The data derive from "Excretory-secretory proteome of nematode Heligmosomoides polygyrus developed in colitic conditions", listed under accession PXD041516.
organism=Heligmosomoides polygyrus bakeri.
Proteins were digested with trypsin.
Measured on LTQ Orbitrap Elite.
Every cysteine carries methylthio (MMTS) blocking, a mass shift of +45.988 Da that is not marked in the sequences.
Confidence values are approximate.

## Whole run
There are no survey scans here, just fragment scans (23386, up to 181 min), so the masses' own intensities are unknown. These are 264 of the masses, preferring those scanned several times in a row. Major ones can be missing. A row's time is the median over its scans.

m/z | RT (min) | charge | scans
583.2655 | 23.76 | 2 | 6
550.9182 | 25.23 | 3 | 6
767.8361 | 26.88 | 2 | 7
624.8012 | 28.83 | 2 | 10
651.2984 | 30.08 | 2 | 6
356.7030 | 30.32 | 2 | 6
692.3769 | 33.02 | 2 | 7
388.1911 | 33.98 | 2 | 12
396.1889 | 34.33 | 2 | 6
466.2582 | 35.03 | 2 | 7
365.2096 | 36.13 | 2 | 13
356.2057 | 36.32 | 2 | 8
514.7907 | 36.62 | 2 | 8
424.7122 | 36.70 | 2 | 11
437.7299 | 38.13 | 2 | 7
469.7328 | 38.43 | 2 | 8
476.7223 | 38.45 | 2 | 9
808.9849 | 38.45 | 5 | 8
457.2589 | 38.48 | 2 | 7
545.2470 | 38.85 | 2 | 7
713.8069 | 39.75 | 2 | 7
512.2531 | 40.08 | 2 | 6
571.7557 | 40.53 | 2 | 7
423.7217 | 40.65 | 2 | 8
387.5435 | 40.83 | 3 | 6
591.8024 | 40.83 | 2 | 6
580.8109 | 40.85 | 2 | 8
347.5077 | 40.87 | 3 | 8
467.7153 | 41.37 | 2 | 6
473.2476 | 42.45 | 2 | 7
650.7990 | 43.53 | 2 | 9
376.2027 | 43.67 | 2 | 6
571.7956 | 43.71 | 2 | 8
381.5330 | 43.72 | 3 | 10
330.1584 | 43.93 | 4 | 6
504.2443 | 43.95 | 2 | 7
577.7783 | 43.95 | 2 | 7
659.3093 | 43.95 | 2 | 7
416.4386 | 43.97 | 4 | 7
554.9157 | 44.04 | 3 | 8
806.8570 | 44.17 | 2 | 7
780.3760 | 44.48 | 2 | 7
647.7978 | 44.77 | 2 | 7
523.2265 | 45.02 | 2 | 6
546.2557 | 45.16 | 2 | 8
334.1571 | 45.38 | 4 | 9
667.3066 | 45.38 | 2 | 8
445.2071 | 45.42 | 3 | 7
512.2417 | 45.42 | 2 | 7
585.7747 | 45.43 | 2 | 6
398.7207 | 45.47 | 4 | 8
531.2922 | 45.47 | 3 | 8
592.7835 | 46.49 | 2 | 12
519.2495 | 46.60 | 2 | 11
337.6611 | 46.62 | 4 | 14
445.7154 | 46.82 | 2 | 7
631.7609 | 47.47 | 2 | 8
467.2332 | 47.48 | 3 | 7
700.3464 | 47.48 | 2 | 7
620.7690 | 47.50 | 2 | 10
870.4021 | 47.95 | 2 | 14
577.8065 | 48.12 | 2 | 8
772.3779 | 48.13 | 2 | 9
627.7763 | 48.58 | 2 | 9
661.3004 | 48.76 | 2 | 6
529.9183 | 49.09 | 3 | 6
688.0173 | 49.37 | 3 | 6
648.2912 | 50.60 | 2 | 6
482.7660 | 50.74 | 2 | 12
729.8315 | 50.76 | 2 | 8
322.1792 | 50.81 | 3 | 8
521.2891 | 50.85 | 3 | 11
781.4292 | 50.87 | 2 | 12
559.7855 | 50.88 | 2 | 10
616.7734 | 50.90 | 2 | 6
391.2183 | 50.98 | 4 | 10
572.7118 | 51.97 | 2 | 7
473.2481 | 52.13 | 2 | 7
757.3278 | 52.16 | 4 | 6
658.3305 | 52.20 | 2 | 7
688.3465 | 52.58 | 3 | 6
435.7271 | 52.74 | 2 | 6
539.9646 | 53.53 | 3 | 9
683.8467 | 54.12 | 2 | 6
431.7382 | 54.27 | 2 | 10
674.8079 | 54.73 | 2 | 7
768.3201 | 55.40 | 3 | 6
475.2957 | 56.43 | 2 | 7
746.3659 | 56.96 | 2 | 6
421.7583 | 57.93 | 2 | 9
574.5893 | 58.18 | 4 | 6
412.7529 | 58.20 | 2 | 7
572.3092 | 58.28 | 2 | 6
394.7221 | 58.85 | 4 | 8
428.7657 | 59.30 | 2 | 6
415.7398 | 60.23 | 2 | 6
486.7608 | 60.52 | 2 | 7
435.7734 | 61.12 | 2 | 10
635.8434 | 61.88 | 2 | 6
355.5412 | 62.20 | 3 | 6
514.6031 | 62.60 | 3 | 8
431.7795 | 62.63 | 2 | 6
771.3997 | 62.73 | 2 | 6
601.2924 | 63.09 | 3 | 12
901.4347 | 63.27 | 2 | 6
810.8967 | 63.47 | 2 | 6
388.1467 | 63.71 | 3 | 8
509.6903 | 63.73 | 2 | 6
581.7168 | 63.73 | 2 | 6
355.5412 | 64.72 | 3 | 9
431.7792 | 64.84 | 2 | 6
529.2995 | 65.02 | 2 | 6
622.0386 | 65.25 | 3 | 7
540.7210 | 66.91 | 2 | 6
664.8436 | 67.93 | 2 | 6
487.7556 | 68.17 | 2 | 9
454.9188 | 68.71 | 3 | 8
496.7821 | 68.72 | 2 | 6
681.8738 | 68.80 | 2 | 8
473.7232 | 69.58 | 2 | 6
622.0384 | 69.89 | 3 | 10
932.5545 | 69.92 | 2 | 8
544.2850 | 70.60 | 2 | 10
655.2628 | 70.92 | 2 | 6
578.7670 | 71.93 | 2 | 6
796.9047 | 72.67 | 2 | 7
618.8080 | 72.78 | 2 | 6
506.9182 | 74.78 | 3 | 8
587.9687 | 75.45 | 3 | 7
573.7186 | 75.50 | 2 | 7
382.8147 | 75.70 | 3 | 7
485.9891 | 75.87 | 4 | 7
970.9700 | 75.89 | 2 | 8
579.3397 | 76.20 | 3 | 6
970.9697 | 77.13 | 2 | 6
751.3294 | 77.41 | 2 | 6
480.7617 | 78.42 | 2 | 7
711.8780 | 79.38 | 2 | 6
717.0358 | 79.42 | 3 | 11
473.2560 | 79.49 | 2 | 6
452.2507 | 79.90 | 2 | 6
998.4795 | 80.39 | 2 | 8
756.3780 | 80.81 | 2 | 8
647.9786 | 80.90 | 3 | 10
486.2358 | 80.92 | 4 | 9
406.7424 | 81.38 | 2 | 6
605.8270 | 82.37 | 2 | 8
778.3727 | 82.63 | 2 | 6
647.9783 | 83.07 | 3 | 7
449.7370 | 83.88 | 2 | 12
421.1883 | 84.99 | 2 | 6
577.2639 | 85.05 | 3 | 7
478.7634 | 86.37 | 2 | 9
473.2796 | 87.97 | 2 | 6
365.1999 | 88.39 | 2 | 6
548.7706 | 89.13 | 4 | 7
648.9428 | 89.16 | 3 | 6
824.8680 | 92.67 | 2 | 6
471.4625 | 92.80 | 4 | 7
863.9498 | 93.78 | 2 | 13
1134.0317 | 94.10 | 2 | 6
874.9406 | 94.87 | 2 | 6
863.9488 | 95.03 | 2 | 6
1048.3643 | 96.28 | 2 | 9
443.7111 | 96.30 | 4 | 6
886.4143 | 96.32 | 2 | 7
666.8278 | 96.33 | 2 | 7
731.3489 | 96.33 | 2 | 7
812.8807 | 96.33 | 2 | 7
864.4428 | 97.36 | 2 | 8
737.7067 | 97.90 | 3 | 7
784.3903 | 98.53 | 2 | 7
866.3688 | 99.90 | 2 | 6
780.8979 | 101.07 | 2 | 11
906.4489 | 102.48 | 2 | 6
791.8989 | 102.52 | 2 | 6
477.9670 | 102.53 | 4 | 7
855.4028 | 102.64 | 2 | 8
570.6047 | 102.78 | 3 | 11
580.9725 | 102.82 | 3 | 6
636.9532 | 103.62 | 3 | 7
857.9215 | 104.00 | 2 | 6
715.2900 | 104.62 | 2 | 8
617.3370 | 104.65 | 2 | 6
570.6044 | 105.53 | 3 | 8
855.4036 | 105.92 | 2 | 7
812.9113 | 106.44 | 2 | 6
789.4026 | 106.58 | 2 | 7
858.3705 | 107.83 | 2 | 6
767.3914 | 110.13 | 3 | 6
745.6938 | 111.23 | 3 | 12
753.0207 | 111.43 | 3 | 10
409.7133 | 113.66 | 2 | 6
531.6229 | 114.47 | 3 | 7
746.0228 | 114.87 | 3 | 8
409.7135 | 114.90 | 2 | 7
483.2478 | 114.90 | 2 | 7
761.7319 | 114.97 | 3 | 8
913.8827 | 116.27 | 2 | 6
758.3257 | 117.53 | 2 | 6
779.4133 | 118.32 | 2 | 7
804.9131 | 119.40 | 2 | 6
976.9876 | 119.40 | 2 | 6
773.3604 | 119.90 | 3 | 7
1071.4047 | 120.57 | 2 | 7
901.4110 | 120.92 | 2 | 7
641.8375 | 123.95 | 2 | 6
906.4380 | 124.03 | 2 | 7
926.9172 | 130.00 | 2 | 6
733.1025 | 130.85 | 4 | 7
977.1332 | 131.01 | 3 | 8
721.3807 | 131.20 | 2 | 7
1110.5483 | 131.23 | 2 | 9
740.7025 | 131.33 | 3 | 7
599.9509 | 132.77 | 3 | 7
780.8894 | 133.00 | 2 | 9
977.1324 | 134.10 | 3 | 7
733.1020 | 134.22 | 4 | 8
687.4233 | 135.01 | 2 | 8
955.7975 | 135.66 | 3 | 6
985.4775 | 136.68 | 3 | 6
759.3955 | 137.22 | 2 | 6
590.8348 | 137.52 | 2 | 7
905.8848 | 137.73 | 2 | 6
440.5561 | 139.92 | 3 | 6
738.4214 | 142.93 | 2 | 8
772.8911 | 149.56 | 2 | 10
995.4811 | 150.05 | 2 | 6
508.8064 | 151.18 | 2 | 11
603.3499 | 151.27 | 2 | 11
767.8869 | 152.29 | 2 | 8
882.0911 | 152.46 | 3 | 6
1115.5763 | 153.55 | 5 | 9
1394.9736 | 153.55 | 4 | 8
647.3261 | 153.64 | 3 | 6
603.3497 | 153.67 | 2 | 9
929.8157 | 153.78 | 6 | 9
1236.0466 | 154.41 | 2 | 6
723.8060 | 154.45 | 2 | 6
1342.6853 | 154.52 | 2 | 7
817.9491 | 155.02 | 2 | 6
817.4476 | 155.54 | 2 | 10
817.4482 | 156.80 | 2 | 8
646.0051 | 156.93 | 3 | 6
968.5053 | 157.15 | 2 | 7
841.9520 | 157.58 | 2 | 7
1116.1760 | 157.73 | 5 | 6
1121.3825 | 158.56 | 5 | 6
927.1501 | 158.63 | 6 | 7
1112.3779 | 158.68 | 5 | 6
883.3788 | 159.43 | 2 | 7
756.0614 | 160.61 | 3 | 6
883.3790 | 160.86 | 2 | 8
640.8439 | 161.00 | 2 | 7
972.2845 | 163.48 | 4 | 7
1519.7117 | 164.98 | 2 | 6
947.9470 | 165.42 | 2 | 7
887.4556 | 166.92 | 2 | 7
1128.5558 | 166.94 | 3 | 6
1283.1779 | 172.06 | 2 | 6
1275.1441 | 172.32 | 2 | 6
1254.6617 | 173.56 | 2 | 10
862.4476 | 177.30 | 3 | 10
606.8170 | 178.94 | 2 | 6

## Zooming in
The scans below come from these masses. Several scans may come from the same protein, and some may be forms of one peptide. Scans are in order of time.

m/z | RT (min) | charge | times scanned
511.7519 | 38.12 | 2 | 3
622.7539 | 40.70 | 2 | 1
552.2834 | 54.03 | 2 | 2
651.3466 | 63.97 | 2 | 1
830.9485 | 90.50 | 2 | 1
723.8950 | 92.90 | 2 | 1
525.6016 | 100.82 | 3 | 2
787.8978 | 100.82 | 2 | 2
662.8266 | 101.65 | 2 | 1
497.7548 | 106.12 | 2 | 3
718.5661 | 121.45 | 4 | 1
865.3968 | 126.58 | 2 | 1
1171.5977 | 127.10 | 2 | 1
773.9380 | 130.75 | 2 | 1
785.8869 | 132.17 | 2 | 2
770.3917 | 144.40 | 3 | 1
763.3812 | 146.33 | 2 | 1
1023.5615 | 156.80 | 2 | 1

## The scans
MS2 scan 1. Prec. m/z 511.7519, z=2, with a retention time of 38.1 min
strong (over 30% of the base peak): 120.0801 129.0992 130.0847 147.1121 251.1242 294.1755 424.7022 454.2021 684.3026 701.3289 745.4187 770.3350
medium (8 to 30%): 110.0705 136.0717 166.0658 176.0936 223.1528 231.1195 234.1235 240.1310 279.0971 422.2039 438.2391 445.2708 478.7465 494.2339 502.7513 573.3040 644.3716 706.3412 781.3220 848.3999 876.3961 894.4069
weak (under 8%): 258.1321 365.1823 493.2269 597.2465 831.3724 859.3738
Matched peaks: imm(H) = 110.0705, imm(F) = 120.0801, y1-NH3 = 130.0847, y1 = 147.1121, a2 = 223.1528, y3 = 365.1823, y7-CH4SO^2 = 422.2039, y7^2 = 454.2021, prec-CH4SO^2 = 478.7465, y4 = 494.2339, y6-CH4SO = 706.3412, y6 = 770.3350
Likeliest peptide: LHFEEAM(ox)K at M+2
Estimated probability: 90%

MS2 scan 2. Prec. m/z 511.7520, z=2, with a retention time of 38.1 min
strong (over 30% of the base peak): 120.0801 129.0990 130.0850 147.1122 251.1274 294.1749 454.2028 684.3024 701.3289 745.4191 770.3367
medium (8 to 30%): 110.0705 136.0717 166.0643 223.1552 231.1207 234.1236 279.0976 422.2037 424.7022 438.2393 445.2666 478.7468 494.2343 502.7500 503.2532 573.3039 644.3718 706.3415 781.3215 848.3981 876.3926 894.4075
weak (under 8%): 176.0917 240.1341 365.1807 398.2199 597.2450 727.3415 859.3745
Matched peaks: imm(H) = 110.0705, imm(F) = 120.0801, y1-NH3 = 130.0850, y1 = 147.1122, a2 = 223.1552, y3 = 365.1807, b3 = 398.2199, y7-CH4SO^2 = 422.2037, y7^2 = 454.2028, prec-CH4SO^2 = 478.7468, y4 = 494.2343, y6-CH4SO = 706.3415, b6 = 727.3415, y6 = 770.3367
Likeliest peptide: LHFEEAM(ox)K at M+2
Estimated probability: 90%

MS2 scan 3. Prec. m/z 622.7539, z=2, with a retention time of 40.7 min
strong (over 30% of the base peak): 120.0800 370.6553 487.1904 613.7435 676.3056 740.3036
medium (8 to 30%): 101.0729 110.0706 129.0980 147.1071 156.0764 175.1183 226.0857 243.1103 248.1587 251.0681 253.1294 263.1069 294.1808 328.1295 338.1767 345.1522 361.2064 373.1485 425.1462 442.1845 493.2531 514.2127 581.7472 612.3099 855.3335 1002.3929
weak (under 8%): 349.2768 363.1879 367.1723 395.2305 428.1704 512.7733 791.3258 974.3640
Matched peaks: a1 = 101.0729, imm(H) = 110.0706, imm(F) = 120.0800, y1 = 156.0764, b2-NH3 = 226.0857, b2 = 243.1103, y2 = 253.1294, y3 = 367.1723, y6^2 = 370.6553, b3-NH3 = 373.1485, y7^2 = 428.1704, b4-H2O = 487.1904, y4 = 514.2127, prec-H2O^2 = 613.7435, y6-CH4SO = 676.3056, y6 = 740.3036, y7 = 855.3335, b8-H2O = 974.3640, y8 = 1002.3929
Likeliest peptide: QNFDPEM(ox)NPH
Estimated probability: 95%

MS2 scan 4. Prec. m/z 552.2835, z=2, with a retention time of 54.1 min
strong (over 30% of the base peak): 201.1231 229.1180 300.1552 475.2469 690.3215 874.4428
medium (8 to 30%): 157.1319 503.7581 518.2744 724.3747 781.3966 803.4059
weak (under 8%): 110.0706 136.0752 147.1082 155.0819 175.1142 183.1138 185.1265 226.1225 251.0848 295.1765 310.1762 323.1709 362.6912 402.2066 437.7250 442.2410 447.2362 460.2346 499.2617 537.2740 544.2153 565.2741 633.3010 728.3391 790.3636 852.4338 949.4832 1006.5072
Matched peaks: imm(H) = 110.0706, imm(Y) = 136.0752, a2 = 201.1231, b2 = 229.1180, b3 = 300.1552, y2 = 310.1762, y7^2 = 402.2066, y8^2 = 437.7250, y3 = 447.2362, y4 = 518.2744, y5 = 633.3010, y6 = 690.3215, y7 = 803.4059, y8 = 874.4428
Likeliest peptide: DIAIGDAHYK at M+1
Estimated probability: 99%

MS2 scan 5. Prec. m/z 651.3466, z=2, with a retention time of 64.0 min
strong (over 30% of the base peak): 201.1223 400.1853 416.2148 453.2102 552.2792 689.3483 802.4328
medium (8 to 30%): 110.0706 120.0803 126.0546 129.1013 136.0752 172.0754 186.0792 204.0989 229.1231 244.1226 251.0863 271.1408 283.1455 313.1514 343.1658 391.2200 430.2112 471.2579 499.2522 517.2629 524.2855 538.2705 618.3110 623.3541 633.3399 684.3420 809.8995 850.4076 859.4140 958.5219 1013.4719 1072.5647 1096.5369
Matched peaks: y1-H2O = 129.1013, a2 = 201.1223, internal NGV = 271.1408, b3 = 343.1658, b4 = 400.1853, y4 = 416.2148, a5 = 471.2579, b5 = 499.2522, y5 = 517.2629, y6 = 618.3110, y7 = 689.3483, y8 = 802.4328, y10 = 958.5219, y11 = 1072.5647
Likeliest peptide: DINGVIATTPDGK at M+1
Estimated probability: 90%

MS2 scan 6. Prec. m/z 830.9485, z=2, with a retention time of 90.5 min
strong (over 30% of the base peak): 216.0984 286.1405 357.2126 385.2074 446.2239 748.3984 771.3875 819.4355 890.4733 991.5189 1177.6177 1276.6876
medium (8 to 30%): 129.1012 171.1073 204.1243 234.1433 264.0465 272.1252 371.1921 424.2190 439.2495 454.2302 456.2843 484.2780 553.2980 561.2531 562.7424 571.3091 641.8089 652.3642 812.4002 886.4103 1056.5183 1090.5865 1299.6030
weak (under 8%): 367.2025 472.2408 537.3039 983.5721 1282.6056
Matched peaks: y1-H2O = 129.1012, internal GDV = 272.1252, b3 = 286.1405, a4 = 357.2126, internal GDVV = 371.1921, b4 = 385.2074, y4 = 424.2190, a5 = 456.2843, b5 = 484.2780, y5 = 537.3039, b6-H2O = 553.2980, b6 = 571.3091, b7-H2O = 652.3642, y7 = 748.3984, y8 = 819.4355, y9 = 890.4733, y10 = 991.5189, y11 = 1090.5865, y12 = 1177.6177, y13 = 1276.6876
Likeliest peptide: LGDVVSVTAAPNIGYGK
Estimated probability: 99%

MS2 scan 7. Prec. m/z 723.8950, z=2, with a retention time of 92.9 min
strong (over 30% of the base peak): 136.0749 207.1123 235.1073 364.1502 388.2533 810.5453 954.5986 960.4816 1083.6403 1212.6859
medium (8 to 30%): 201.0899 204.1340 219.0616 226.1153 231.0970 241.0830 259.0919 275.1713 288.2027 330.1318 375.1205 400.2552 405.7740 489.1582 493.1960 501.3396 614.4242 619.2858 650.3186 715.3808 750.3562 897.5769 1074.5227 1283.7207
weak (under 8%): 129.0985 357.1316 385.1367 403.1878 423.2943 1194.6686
Matched peaks: imm(Y) = 136.0749, y2 = 204.1340, a2 = 207.1123, internal EE-CO = 231.0970, b2 = 235.1073, internal EE-H2O = 241.0830, internal EE = 259.0919, y3 = 275.1713, internal AEE = 330.1318, b3 = 364.1502, y4 = 388.2533, y8^2 = 405.7740, internal PVII = 423.2943, b4 = 493.1960, y5 = 501.3396, y6 = 614.4242, prec-NH3^2 = 715.3808, y8 = 810.5453, y9 = 897.5769, y10 = 954.5986, y11 = 1083.6403, y12-H2O = 1194.6686, y12 = 1212.6859, y13 = 1283.7207
Likeliest peptide: YAEEGSPVIILAGK
Estimated probability: 99%

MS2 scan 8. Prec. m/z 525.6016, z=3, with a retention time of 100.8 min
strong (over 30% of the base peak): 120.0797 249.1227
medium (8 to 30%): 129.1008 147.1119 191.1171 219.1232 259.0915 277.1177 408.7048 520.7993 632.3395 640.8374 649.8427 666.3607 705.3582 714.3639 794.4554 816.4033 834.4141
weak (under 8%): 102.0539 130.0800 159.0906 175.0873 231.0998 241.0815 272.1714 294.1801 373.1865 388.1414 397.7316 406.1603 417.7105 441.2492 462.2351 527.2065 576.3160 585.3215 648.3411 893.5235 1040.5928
Matched peaks: imm(E) = 102.0539, imm(F) = 120.0797, y1-H2O = 129.1008, y1 = 147.1119, internal EE-H2O = 241.0815, a2 = 249.1227, internal EE = 259.0915, b2 = 277.1177, y2 = 294.1801, internal PQF = 373.1865, y6^2 = 397.7316, b3 = 406.1603, y3 = 441.2492, y8^2 = 520.7993, y9-H2O^2 = 576.3160, y9^2 = 585.3215, y10-H2O^2 = 640.8374, y10^2 = 649.8427, y5 = 666.3607, y11-H2O^2 = 705.3582, y11^2 = 714.3639, y6 = 794.4554, y7 = 893.5235, y8 = 1040.5928
Likeliest peptide: FEEEFVKPQFFK
Estimated probability: 99%

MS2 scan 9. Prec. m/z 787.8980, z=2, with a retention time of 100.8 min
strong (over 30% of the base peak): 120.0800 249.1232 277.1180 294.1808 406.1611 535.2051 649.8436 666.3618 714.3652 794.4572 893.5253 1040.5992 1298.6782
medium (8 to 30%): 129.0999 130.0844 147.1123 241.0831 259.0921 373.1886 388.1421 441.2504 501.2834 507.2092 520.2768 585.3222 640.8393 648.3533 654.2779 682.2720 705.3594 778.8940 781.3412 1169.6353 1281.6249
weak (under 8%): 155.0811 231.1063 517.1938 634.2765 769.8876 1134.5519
Same neutral mass as scan 8, in a different charge state and at about the same time. Recurring here: scan 8's y3, y5, y6, y7, y8, y9^2, y10^2 and y11^2.
Matched peaks: imm(F) = 120.0800, y1-NH3 = 130.0844, y1 = 147.1123, internal EE-H2O = 241.0831, a2 = 249.1232, internal EE = 259.0921, b2 = 277.1180, y2 = 294.1808, internal PQF = 373.1886, b3 = 406.1611, y3 = 441.2504, internal KPQF = 501.2834, a4 = 507.2092, b4-H2O = 517.1938, b4 = 535.2051, y9^2 = 585.3222, y10-H2O^2 = 640.8393, y10^2 = 649.8436, a5 = 654.2779, y5 = 666.3618, b5 = 682.2720, y11-H2O^2 = 705.3594, y11^2 = 714.3652, prec-H2O^2 = 778.8940, b6 = 781.3412, y6 = 794.4572, y7 = 893.5253, y8 = 1040.5992, b9 = 1134.5519, y9 = 1169.6353, b10 = 1281.6249, y10 = 1298.6782
Likeliest peptide: FEEEFVKPQFFK
Estimated probability: 99%

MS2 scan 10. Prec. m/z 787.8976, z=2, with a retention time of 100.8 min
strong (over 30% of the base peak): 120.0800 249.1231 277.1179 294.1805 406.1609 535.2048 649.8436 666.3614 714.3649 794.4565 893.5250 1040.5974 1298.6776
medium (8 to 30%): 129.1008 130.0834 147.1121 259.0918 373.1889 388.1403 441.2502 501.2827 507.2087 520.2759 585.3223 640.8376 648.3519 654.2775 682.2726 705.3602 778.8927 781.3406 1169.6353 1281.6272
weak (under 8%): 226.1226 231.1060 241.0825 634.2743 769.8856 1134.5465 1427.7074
The same precursor as scan 9 and at about the same time. Recurring here: that scan's y6, y7, y8, y9, y9^2, y10, y10^2 and y11^2.
Matched peaks: imm(F) = 120.0800, y1-H2O = 129.1008, y1 = 147.1121, internal EE-H2O = 241.0825, a2 = 249.1231, internal EE = 259.0918, b2 = 277.1179, y2 = 294.1805, internal PQF = 373.1889, b3 = 406.1609, y3 = 441.2502, internal KPQF = 501.2827, a4 = 507.2087, b4 = 535.2048, y9^2 = 585.3223, y10-H2O^2 = 640.8376, y10^2 = 649.8436, a5 = 654.2775, y5 = 666.3614, b5 = 682.2726, y11-H2O^2 = 705.3602, y11^2 = 714.3649, prec-H2O^2 = 778.8927, b6 = 781.3406, y6 = 794.4565, y7 = 893.5250, y8 = 1040.5974, b9 = 1134.5465, y9 = 1169.6353, b10 = 1281.6272, y10 = 1298.6776
Likeliest peptide: FEEEFVKPQFFK
Estimated probability: 99%

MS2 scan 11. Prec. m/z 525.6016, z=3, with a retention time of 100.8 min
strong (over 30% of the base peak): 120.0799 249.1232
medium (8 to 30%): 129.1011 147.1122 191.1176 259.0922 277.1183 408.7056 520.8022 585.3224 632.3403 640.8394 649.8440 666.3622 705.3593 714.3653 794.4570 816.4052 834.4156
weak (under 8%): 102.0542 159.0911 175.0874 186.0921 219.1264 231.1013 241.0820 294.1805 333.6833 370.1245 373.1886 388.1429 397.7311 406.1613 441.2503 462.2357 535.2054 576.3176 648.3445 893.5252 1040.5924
Same precursor as scan 8 and at about the same time. The peaks in common include that scan's y6, y6^2, y7, y8, y8^2, y9^2, y10^2 and y11^2.
Matched peaks: imm(E) = 102.0542, imm(F) = 120.0799, y1-H2O = 129.1011, y1 = 147.1122, internal EE-H2O = 241.0820, a2 = 249.1232, internal EE = 259.0922, b2 = 277.1183, y2 = 294.1805, y5^2 = 333.6833, internal PQF = 373.1886, y6^2 = 397.7311, b3 = 406.1613, y3 = 441.2503, y8^2 = 520.8022, b4 = 535.2054, y9-H2O^2 = 576.3176, y9^2 = 585.3224, y10-H2O^2 = 640.8394, y10^2 = 649.8440, y5 = 666.3622, y11-H2O^2 = 705.3593, y11^2 = 714.3653, y6 = 794.4570, y7 = 893.5252, y8 = 1040.5924
Likeliest peptide: FEEEFVKPQFFK
Estimated probability: 99%

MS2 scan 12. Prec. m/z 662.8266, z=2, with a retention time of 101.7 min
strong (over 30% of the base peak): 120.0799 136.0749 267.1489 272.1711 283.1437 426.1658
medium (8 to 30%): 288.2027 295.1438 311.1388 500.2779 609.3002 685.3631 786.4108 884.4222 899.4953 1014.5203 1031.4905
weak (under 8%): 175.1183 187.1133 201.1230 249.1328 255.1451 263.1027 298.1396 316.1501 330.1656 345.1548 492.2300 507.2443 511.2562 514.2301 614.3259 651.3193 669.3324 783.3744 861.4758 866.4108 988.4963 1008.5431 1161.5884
Matched peaks: imm(F) = 120.0799, imm(Y) = 136.0749, y1 = 175.1183, y2-NH3 = 255.1451, internal FD = 263.1027, y2 = 272.1711, a2 = 283.1437, b2 = 311.1388, internal DLT = 330.1656, b3 = 426.1658, y5 = 614.3259, y6 = 685.3631, y7 = 786.4108, y8 = 899.4953, y9 = 1014.5203, y10 = 1161.5884
Likeliest peptide: YFDLTALNDPR
Estimated probability: 90%

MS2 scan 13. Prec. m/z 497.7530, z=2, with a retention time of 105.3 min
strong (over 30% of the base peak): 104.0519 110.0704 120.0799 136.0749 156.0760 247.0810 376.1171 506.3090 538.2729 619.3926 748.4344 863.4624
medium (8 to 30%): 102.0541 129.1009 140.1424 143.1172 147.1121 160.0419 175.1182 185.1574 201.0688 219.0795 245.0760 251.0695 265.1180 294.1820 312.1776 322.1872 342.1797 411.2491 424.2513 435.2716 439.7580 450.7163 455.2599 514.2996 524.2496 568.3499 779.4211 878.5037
Matched peaks: imm(E) = 102.0541, imm(M) = 104.0519, imm(F) = 120.0799, y1 = 175.1182, a2 = 219.0795, internal DE = 245.0760, y2 = 322.1872, b3 = 376.1171, y3 = 435.2716, y4 = 506.3090, y5 = 619.3926, y6 = 748.4344, y7 = 863.4624
Likeliest peptide: MDELALFR
Estimated probability: 99%

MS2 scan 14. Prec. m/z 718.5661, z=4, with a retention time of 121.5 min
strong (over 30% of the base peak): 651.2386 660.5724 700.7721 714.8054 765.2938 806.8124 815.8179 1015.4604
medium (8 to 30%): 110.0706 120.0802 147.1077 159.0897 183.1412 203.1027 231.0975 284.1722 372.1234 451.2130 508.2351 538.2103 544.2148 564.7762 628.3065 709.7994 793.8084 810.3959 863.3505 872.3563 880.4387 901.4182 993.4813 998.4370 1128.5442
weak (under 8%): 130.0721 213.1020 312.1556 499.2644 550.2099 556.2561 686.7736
Matched peaks: imm(H) = 110.0706, imm(F) = 120.0802, imm(W) = 159.0897, internal ET-CO = 203.1027, internal ET = 231.0975, y2 = 284.1722, b6^2 = 372.1234, y7^2 = 451.2130, y4 = 499.2644, y8^2 = 508.2351, b14^3 = 544.2148, b9^2 = 550.2099, y9^2 = 564.7762, y5 = 628.3065, b11^2 = 651.2386, b12^2 = 700.7721, b13^2 = 765.2938, b14-H2O^2 = 806.8124, b14^2 = 815.8179, b15^2 = 872.3563, y7 = 901.4182, y8-NH3 = 998.4370, y8 = 1015.4604, y9 = 1128.5442
Likeliest peptide: HCDGFHVQESDVETILNWSESQHK
Estimated probability: 99%

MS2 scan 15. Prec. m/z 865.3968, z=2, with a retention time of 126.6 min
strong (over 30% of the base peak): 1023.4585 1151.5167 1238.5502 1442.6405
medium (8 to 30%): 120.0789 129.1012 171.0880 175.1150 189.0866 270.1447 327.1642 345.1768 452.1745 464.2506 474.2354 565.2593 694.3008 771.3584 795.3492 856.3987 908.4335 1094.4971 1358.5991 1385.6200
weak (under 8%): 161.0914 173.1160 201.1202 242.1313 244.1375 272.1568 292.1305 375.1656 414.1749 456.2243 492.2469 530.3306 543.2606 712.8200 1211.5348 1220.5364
Matched peaks: imm(F) = 120.0789, a2 = 161.0914, b2 = 189.0866, b3-H2O = 270.1447, internal GFS = 292.1305, b4-H2O = 327.1642, b4 = 345.1768, y3 = 452.1745, a5 = 464.2506, b5-H2O = 474.2354, b5 = 492.2469, y4 = 565.2593, y5 = 694.3008, y13-H2O^2 = 712.8200, y14^2 = 771.3584, y6 = 795.3492, prec-H2O^2 = 856.3987, y7 = 908.4335, y8 = 1023.4585, y9 = 1094.4971, y10 = 1151.5167, y11-H2O = 1220.5364, y11 = 1238.5502, y12 = 1385.6200, y13 = 1442.6405
Likeliest peptide: STVGFSGADLTEICQR
Estimated probability: 99%

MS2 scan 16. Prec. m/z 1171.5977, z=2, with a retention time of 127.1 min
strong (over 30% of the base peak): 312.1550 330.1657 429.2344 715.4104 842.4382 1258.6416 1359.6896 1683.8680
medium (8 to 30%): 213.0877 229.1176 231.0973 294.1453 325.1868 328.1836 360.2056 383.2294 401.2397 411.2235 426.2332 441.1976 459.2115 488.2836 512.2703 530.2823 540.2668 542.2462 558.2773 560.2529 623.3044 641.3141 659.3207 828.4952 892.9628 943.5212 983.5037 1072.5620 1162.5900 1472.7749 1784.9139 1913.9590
Matched peaks: b2-H2O = 213.0877, internal VE = 229.1176, b2 = 231.0973, b3-H2O = 312.1550, internal PNI = 325.1868, internal VVE = 328.1836, b3 = 330.1657, a4 = 401.2397, b4-H2O = 411.2235, internal TPNI = 426.2332, b4 = 429.2344, y4 = 488.2836, a5 = 530.2823, b5-H2O = 540.2668, b5 = 558.2773, b6-H2O = 641.3141, b6 = 659.3207, y7 = 715.4104, y8 = 828.4952, y15^2 = 842.4382, y16^2 = 892.9628, y9 = 943.5212, b9 = 983.5037, y10 = 1072.5620, prec-H2O^2 = 1162.5900, y11 = 1258.6416, y12 = 1359.6896, y13 = 1472.7749, y15 = 1683.8680, y16 = 1784.9139, y17 = 1913.9590
Likeliest peptide: ETVVETPNITWEDIGGLQNVK
Estimated probability: 99%

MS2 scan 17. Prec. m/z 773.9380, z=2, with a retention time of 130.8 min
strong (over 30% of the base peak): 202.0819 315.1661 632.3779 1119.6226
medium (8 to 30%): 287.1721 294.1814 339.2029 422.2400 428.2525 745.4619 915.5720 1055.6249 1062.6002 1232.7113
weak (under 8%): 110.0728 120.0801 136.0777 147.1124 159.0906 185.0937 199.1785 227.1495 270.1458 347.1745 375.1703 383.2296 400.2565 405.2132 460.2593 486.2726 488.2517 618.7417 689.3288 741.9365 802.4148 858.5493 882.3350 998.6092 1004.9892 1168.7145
Matched peaks: imm(F) = 120.0801, y1 = 147.1124, b2 = 202.0819, a3 = 287.1721, y2 = 294.1814, b3 = 315.1661, internal PLQ = 339.2029, internal IGM(ox)G = 375.1703, a4 = 400.2565, y3-NH3 = 405.2132, y3 = 422.2400, b4 = 428.2525, internal PLQF = 486.2726, y5 = 632.3779, b7 = 689.3288, prec-CH4SO^2 = 741.9365, y6 = 745.4619, b8 = 802.4148, y7 = 858.5493, y8 = 915.5720, y9-CH4SO = 998.6092, y10-CH4SO = 1055.6249, y9 = 1062.6002, y10 = 1119.6226, y11-CH4SO = 1168.7145, y11 = 1232.7113
Likeliest peptide: SNLIGM(ox)GIIPLQFK
Estimated probability: 99%

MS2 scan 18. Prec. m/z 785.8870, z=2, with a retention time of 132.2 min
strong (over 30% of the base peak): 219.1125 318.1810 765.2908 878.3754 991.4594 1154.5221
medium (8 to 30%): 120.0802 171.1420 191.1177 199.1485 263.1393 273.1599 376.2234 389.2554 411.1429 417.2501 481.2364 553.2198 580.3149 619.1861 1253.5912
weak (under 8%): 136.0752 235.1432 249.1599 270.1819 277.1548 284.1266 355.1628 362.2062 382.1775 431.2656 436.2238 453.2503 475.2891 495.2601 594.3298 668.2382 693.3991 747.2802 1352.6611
Matched peaks: imm(F) = 120.0802, imm(Y) = 136.0752, a2 = 191.1177, b2 = 219.1125, internal VY-CO = 235.1432, internal YI-CO = 249.1599, internal VY = 263.1393, internal AVV = 270.1819, internal YI = 277.1548, internal PDA = 284.1266, b3 = 318.1810, internal PDAA = 355.1628, internal VVY = 362.2062, internal VYI = 376.2234, a4 = 389.2554, b4 = 417.2501, internal VVYI = 475.2891, b5 = 580.3149, internal PDAACD = 619.1861, y6 = 668.2382, b6 = 693.3991, y7-H2O = 747.2802, y7 = 765.2908, y8 = 878.3754, y9 = 991.4594, y10 = 1154.5221, y11 = 1253.5912, y12 = 1352.6611
Likeliest peptide: FAVVYILPDAACDK
Estimated probability: 99%

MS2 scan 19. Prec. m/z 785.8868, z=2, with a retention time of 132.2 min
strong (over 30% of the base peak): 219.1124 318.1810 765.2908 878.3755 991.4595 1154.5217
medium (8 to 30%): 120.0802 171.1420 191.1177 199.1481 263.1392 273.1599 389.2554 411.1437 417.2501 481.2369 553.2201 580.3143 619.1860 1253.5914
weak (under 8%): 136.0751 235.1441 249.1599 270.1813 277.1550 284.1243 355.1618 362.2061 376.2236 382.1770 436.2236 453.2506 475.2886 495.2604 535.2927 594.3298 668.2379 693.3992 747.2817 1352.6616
The same precursor as scan 18 and at about the same time. Recurring here: that scan's b6, y6, y7, y8, y9, y10, y11 and y12.
Matched peaks: imm(F) = 120.0802, imm(Y) = 136.0751, a2 = 191.1177, b2 = 219.1124, internal VY-CO = 235.1441, internal YI-CO = 249.1599, internal VY = 263.1392, internal AVV = 270.1813, internal YI = 277.1550, internal PDA = 284.1243, b3 = 318.1810, internal PDAA = 355.1618, internal VVY = 362.2061, internal VYI = 376.2236, a4 = 389.2554, b4 = 417.2501, internal VVYI = 475.2886, b5 = 580.3143, internal PDAACD = 619.1860, y6 = 668.2379, b6 = 693.3992, y7-H2O = 747.2817, y7 = 765.2908, y8 = 878.3755, y9 = 991.4595, y10 = 1154.5217, y11 = 1253.5914, y12 = 1352.6616
Likeliest peptide: FAVVYILPDAACDK
Estimated probability: 99%

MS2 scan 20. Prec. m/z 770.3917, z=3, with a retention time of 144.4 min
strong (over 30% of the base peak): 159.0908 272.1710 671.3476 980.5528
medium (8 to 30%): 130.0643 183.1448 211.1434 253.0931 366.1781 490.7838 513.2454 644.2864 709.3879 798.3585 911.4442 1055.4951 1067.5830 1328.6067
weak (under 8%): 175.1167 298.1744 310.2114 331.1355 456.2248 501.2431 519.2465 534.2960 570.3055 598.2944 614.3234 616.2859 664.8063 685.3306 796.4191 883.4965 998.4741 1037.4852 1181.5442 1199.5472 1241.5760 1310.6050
Matched peaks: imm(W) = 159.0908, y1 = 175.1167, internal PL = 211.1434, b2 = 253.0931, y2 = 272.1710, internal SPL = 298.1744, internal PLV = 310.2114, b3 = 366.1781, b8^2 = 456.2248, y9^2 = 490.7838, y4 = 501.2431, b4 = 513.2454, b10-H2O^2 = 519.2465, y10^2 = 534.2960, internal PGLSGW = 598.2944, y5 = 614.3234, a5 = 616.2859, b5 = 644.2864, b12^2 = 664.8063, y6 = 671.3476, b7 = 798.3585, y8 = 883.4965, b8 = 911.4442, y9 = 980.5528, b9 = 998.4741, b10-H2O = 1037.4852, b10 = 1055.4951, y10 = 1067.5830, b11 = 1241.5760, b12-H2O = 1310.6050, b12 = 1328.6067
Likeliest peptide: DHIFMPGLSGWSPLVGINDPR at M+1
Estimated probability: 99%

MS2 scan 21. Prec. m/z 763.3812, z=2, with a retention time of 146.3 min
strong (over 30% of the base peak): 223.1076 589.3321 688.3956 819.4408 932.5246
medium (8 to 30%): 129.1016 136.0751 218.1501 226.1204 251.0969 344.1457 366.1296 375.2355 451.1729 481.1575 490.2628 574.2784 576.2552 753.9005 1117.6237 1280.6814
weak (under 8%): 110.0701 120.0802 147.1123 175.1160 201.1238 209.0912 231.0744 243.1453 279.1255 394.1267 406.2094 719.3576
Matched peaks: imm(Y) = 136.0751, internal SI = 201.1238, a2 = 223.1076, internal DDL = 344.1457, b3 = 366.1296, y3 = 375.2355, internal YDD = 394.1267, b4 = 481.1575, y4 = 490.2628, y5 = 589.3321, y6 = 688.3956, y7 = 819.4408, y8 = 932.5246
Likeliest peptide: SYDDLLMVVDSIR
Estimated probability: 99%

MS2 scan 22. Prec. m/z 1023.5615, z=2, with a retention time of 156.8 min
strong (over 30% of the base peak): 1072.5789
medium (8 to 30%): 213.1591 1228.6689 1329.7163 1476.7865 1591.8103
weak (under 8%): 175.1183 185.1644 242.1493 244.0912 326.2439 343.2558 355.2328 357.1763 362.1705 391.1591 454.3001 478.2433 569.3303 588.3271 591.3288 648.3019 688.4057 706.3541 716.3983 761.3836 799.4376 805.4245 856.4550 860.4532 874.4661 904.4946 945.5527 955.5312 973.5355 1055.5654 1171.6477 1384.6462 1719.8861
Matched peaks: y1 = 175.1183, a2 = 185.1644, b2 = 213.1591, internal LQ = 242.1493, internal QD = 244.0912, b3 = 326.2439, internal LLQ = 355.2328, internal LQD = 357.1763, internal QDF = 391.1591, b4 = 454.3001, y4 = 478.2433, b5 = 569.3303, y5 = 591.3288, a6 = 688.4057, y6 = 706.3541, b6 = 716.3983, b7-H2O = 799.4376, y7 = 805.4245, b8-H2O = 856.4550, b8 = 874.4661, y8 = 904.4946, b9-H2O = 955.5312, b9 = 973.5355, y10-NH3 = 1055.5654, y10 = 1072.5789, y11 = 1171.6477, y12 = 1228.6689, y13 = 1329.7163, y14 = 1476.7865, y15 = 1591.8103, y16 = 1719.8861
Likeliest peptide: VLLQDFTGVPAVVDLATMR at M+1
Estimated probability: 99%

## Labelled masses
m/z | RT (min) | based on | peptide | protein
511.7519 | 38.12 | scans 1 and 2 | LHFEEAM(ox)K at M+2 | vesicle-fusing ATPase (A0A3P7Z3S7)
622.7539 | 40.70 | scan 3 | QNFDPEM(ox)NPH | Cystatin domain-containing protein (A0A183FRE4)
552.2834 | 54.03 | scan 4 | DIAIGDAHYK at M+1 | Cytoplasmic aconitate hydratase (A0A3P8ATS3)
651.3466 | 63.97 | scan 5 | DINGVIATTPDGK at M+1 | Cytoplasmic aconitate hydratase (A0A3P8ATS3)
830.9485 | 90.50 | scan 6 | LGDVVSVTAAPNIGYGK | vesicle-fusing ATPase (A0A3P7Z3S7)
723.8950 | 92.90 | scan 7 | YAEEGSPVIILAGK | Cytoplasmic aconitate hydratase (A0A3P8ATS3)
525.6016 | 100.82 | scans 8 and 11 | FEEEFVKPQFFK | Cytoplasmic aconitate hydratase (A0A3P8ATS3)
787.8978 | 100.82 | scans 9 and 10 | FEEEFVKPQFFK | Cytoplasmic aconitate hydratase (A0A3P8ATS3)
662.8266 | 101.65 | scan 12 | YFDLTALNDPR | Cytoplasmic aconitate hydratase (A0A3P8ATS3)
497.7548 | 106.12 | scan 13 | MDELALFR | vesicle-fusing ATPase (A0A3P7Z3S7)
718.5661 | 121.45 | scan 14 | HCDGFHVQESDVETILNWSESQHK | Cytoplasmic aconitate hydratase (A0A3P8ATS3)
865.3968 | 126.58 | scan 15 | STVGFSGADLTEICQR | vesicle-fusing ATPase (A0A3P7Z3S7)
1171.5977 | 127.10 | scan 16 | ETVVETPNITWEDIGGLQNVK | vesicle-fusing ATPase (A0A3P7Z3S7)
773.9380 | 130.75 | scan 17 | SNLIGM(ox)GIIPLQFK | Cytoplasmic aconitate hydratase (A0A3P8ATS3)
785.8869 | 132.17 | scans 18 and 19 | FAVVYILPDAACDK | Cystatin domain-containing protein (A0A183FRE4)
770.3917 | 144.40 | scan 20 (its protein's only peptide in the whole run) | DHIFMPGLSGWSPLVGINDPR at M+1 | purine-nucleoside phosphorylase (A0A183GKM8) (rests on one peptide)
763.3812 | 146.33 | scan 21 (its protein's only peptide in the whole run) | SYDDLLMVVDSIR | purine-nucleoside phosphorylase (A0A183GKM8) (rests on one peptide)
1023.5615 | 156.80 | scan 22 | VLLQDFTGVPAVVDLATMR at M+1 | Cytoplasmic aconitate hydratase (A0A3P8ATS3)

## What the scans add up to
- Scans 1, 2, 6, 13, 15 and 16: 5 peptides of vesicle-fusing ATPase (HPBE_LOCUS7408, A0A3P7Z3S7). These scans cover residues 59-66, 109-125, 477-497, 687-702 and 747-754 of its 813 residues.
- Scans 3, 18 and 19: 2 peptides of Cystatin domain-containing protein (HPBE_LOCUS10395, A0A183FRE4). These scans cover residues 101-110 and 145-158 of its 188 residues.
- Scans 4, 5, 7, 8, 9, 10, 11, 12, 14, 17 and 22: 8 peptides of Cytoplasmic aconitate hydratase (HPBE_LOCUS6365, A0A3P8ATS3). These scans cover residues 9-29, 47-70, 81-99, 568-580, 597-608, 757-770 and 804-817 of its 887 residues.
- Scans 20 and 21: 2 peptides of purine-nucleoside phosphorylase (HPBE_LOCUS23247, A0A183GKM8). These scans cover residues 7-19 and 138-158 of its 223 residues.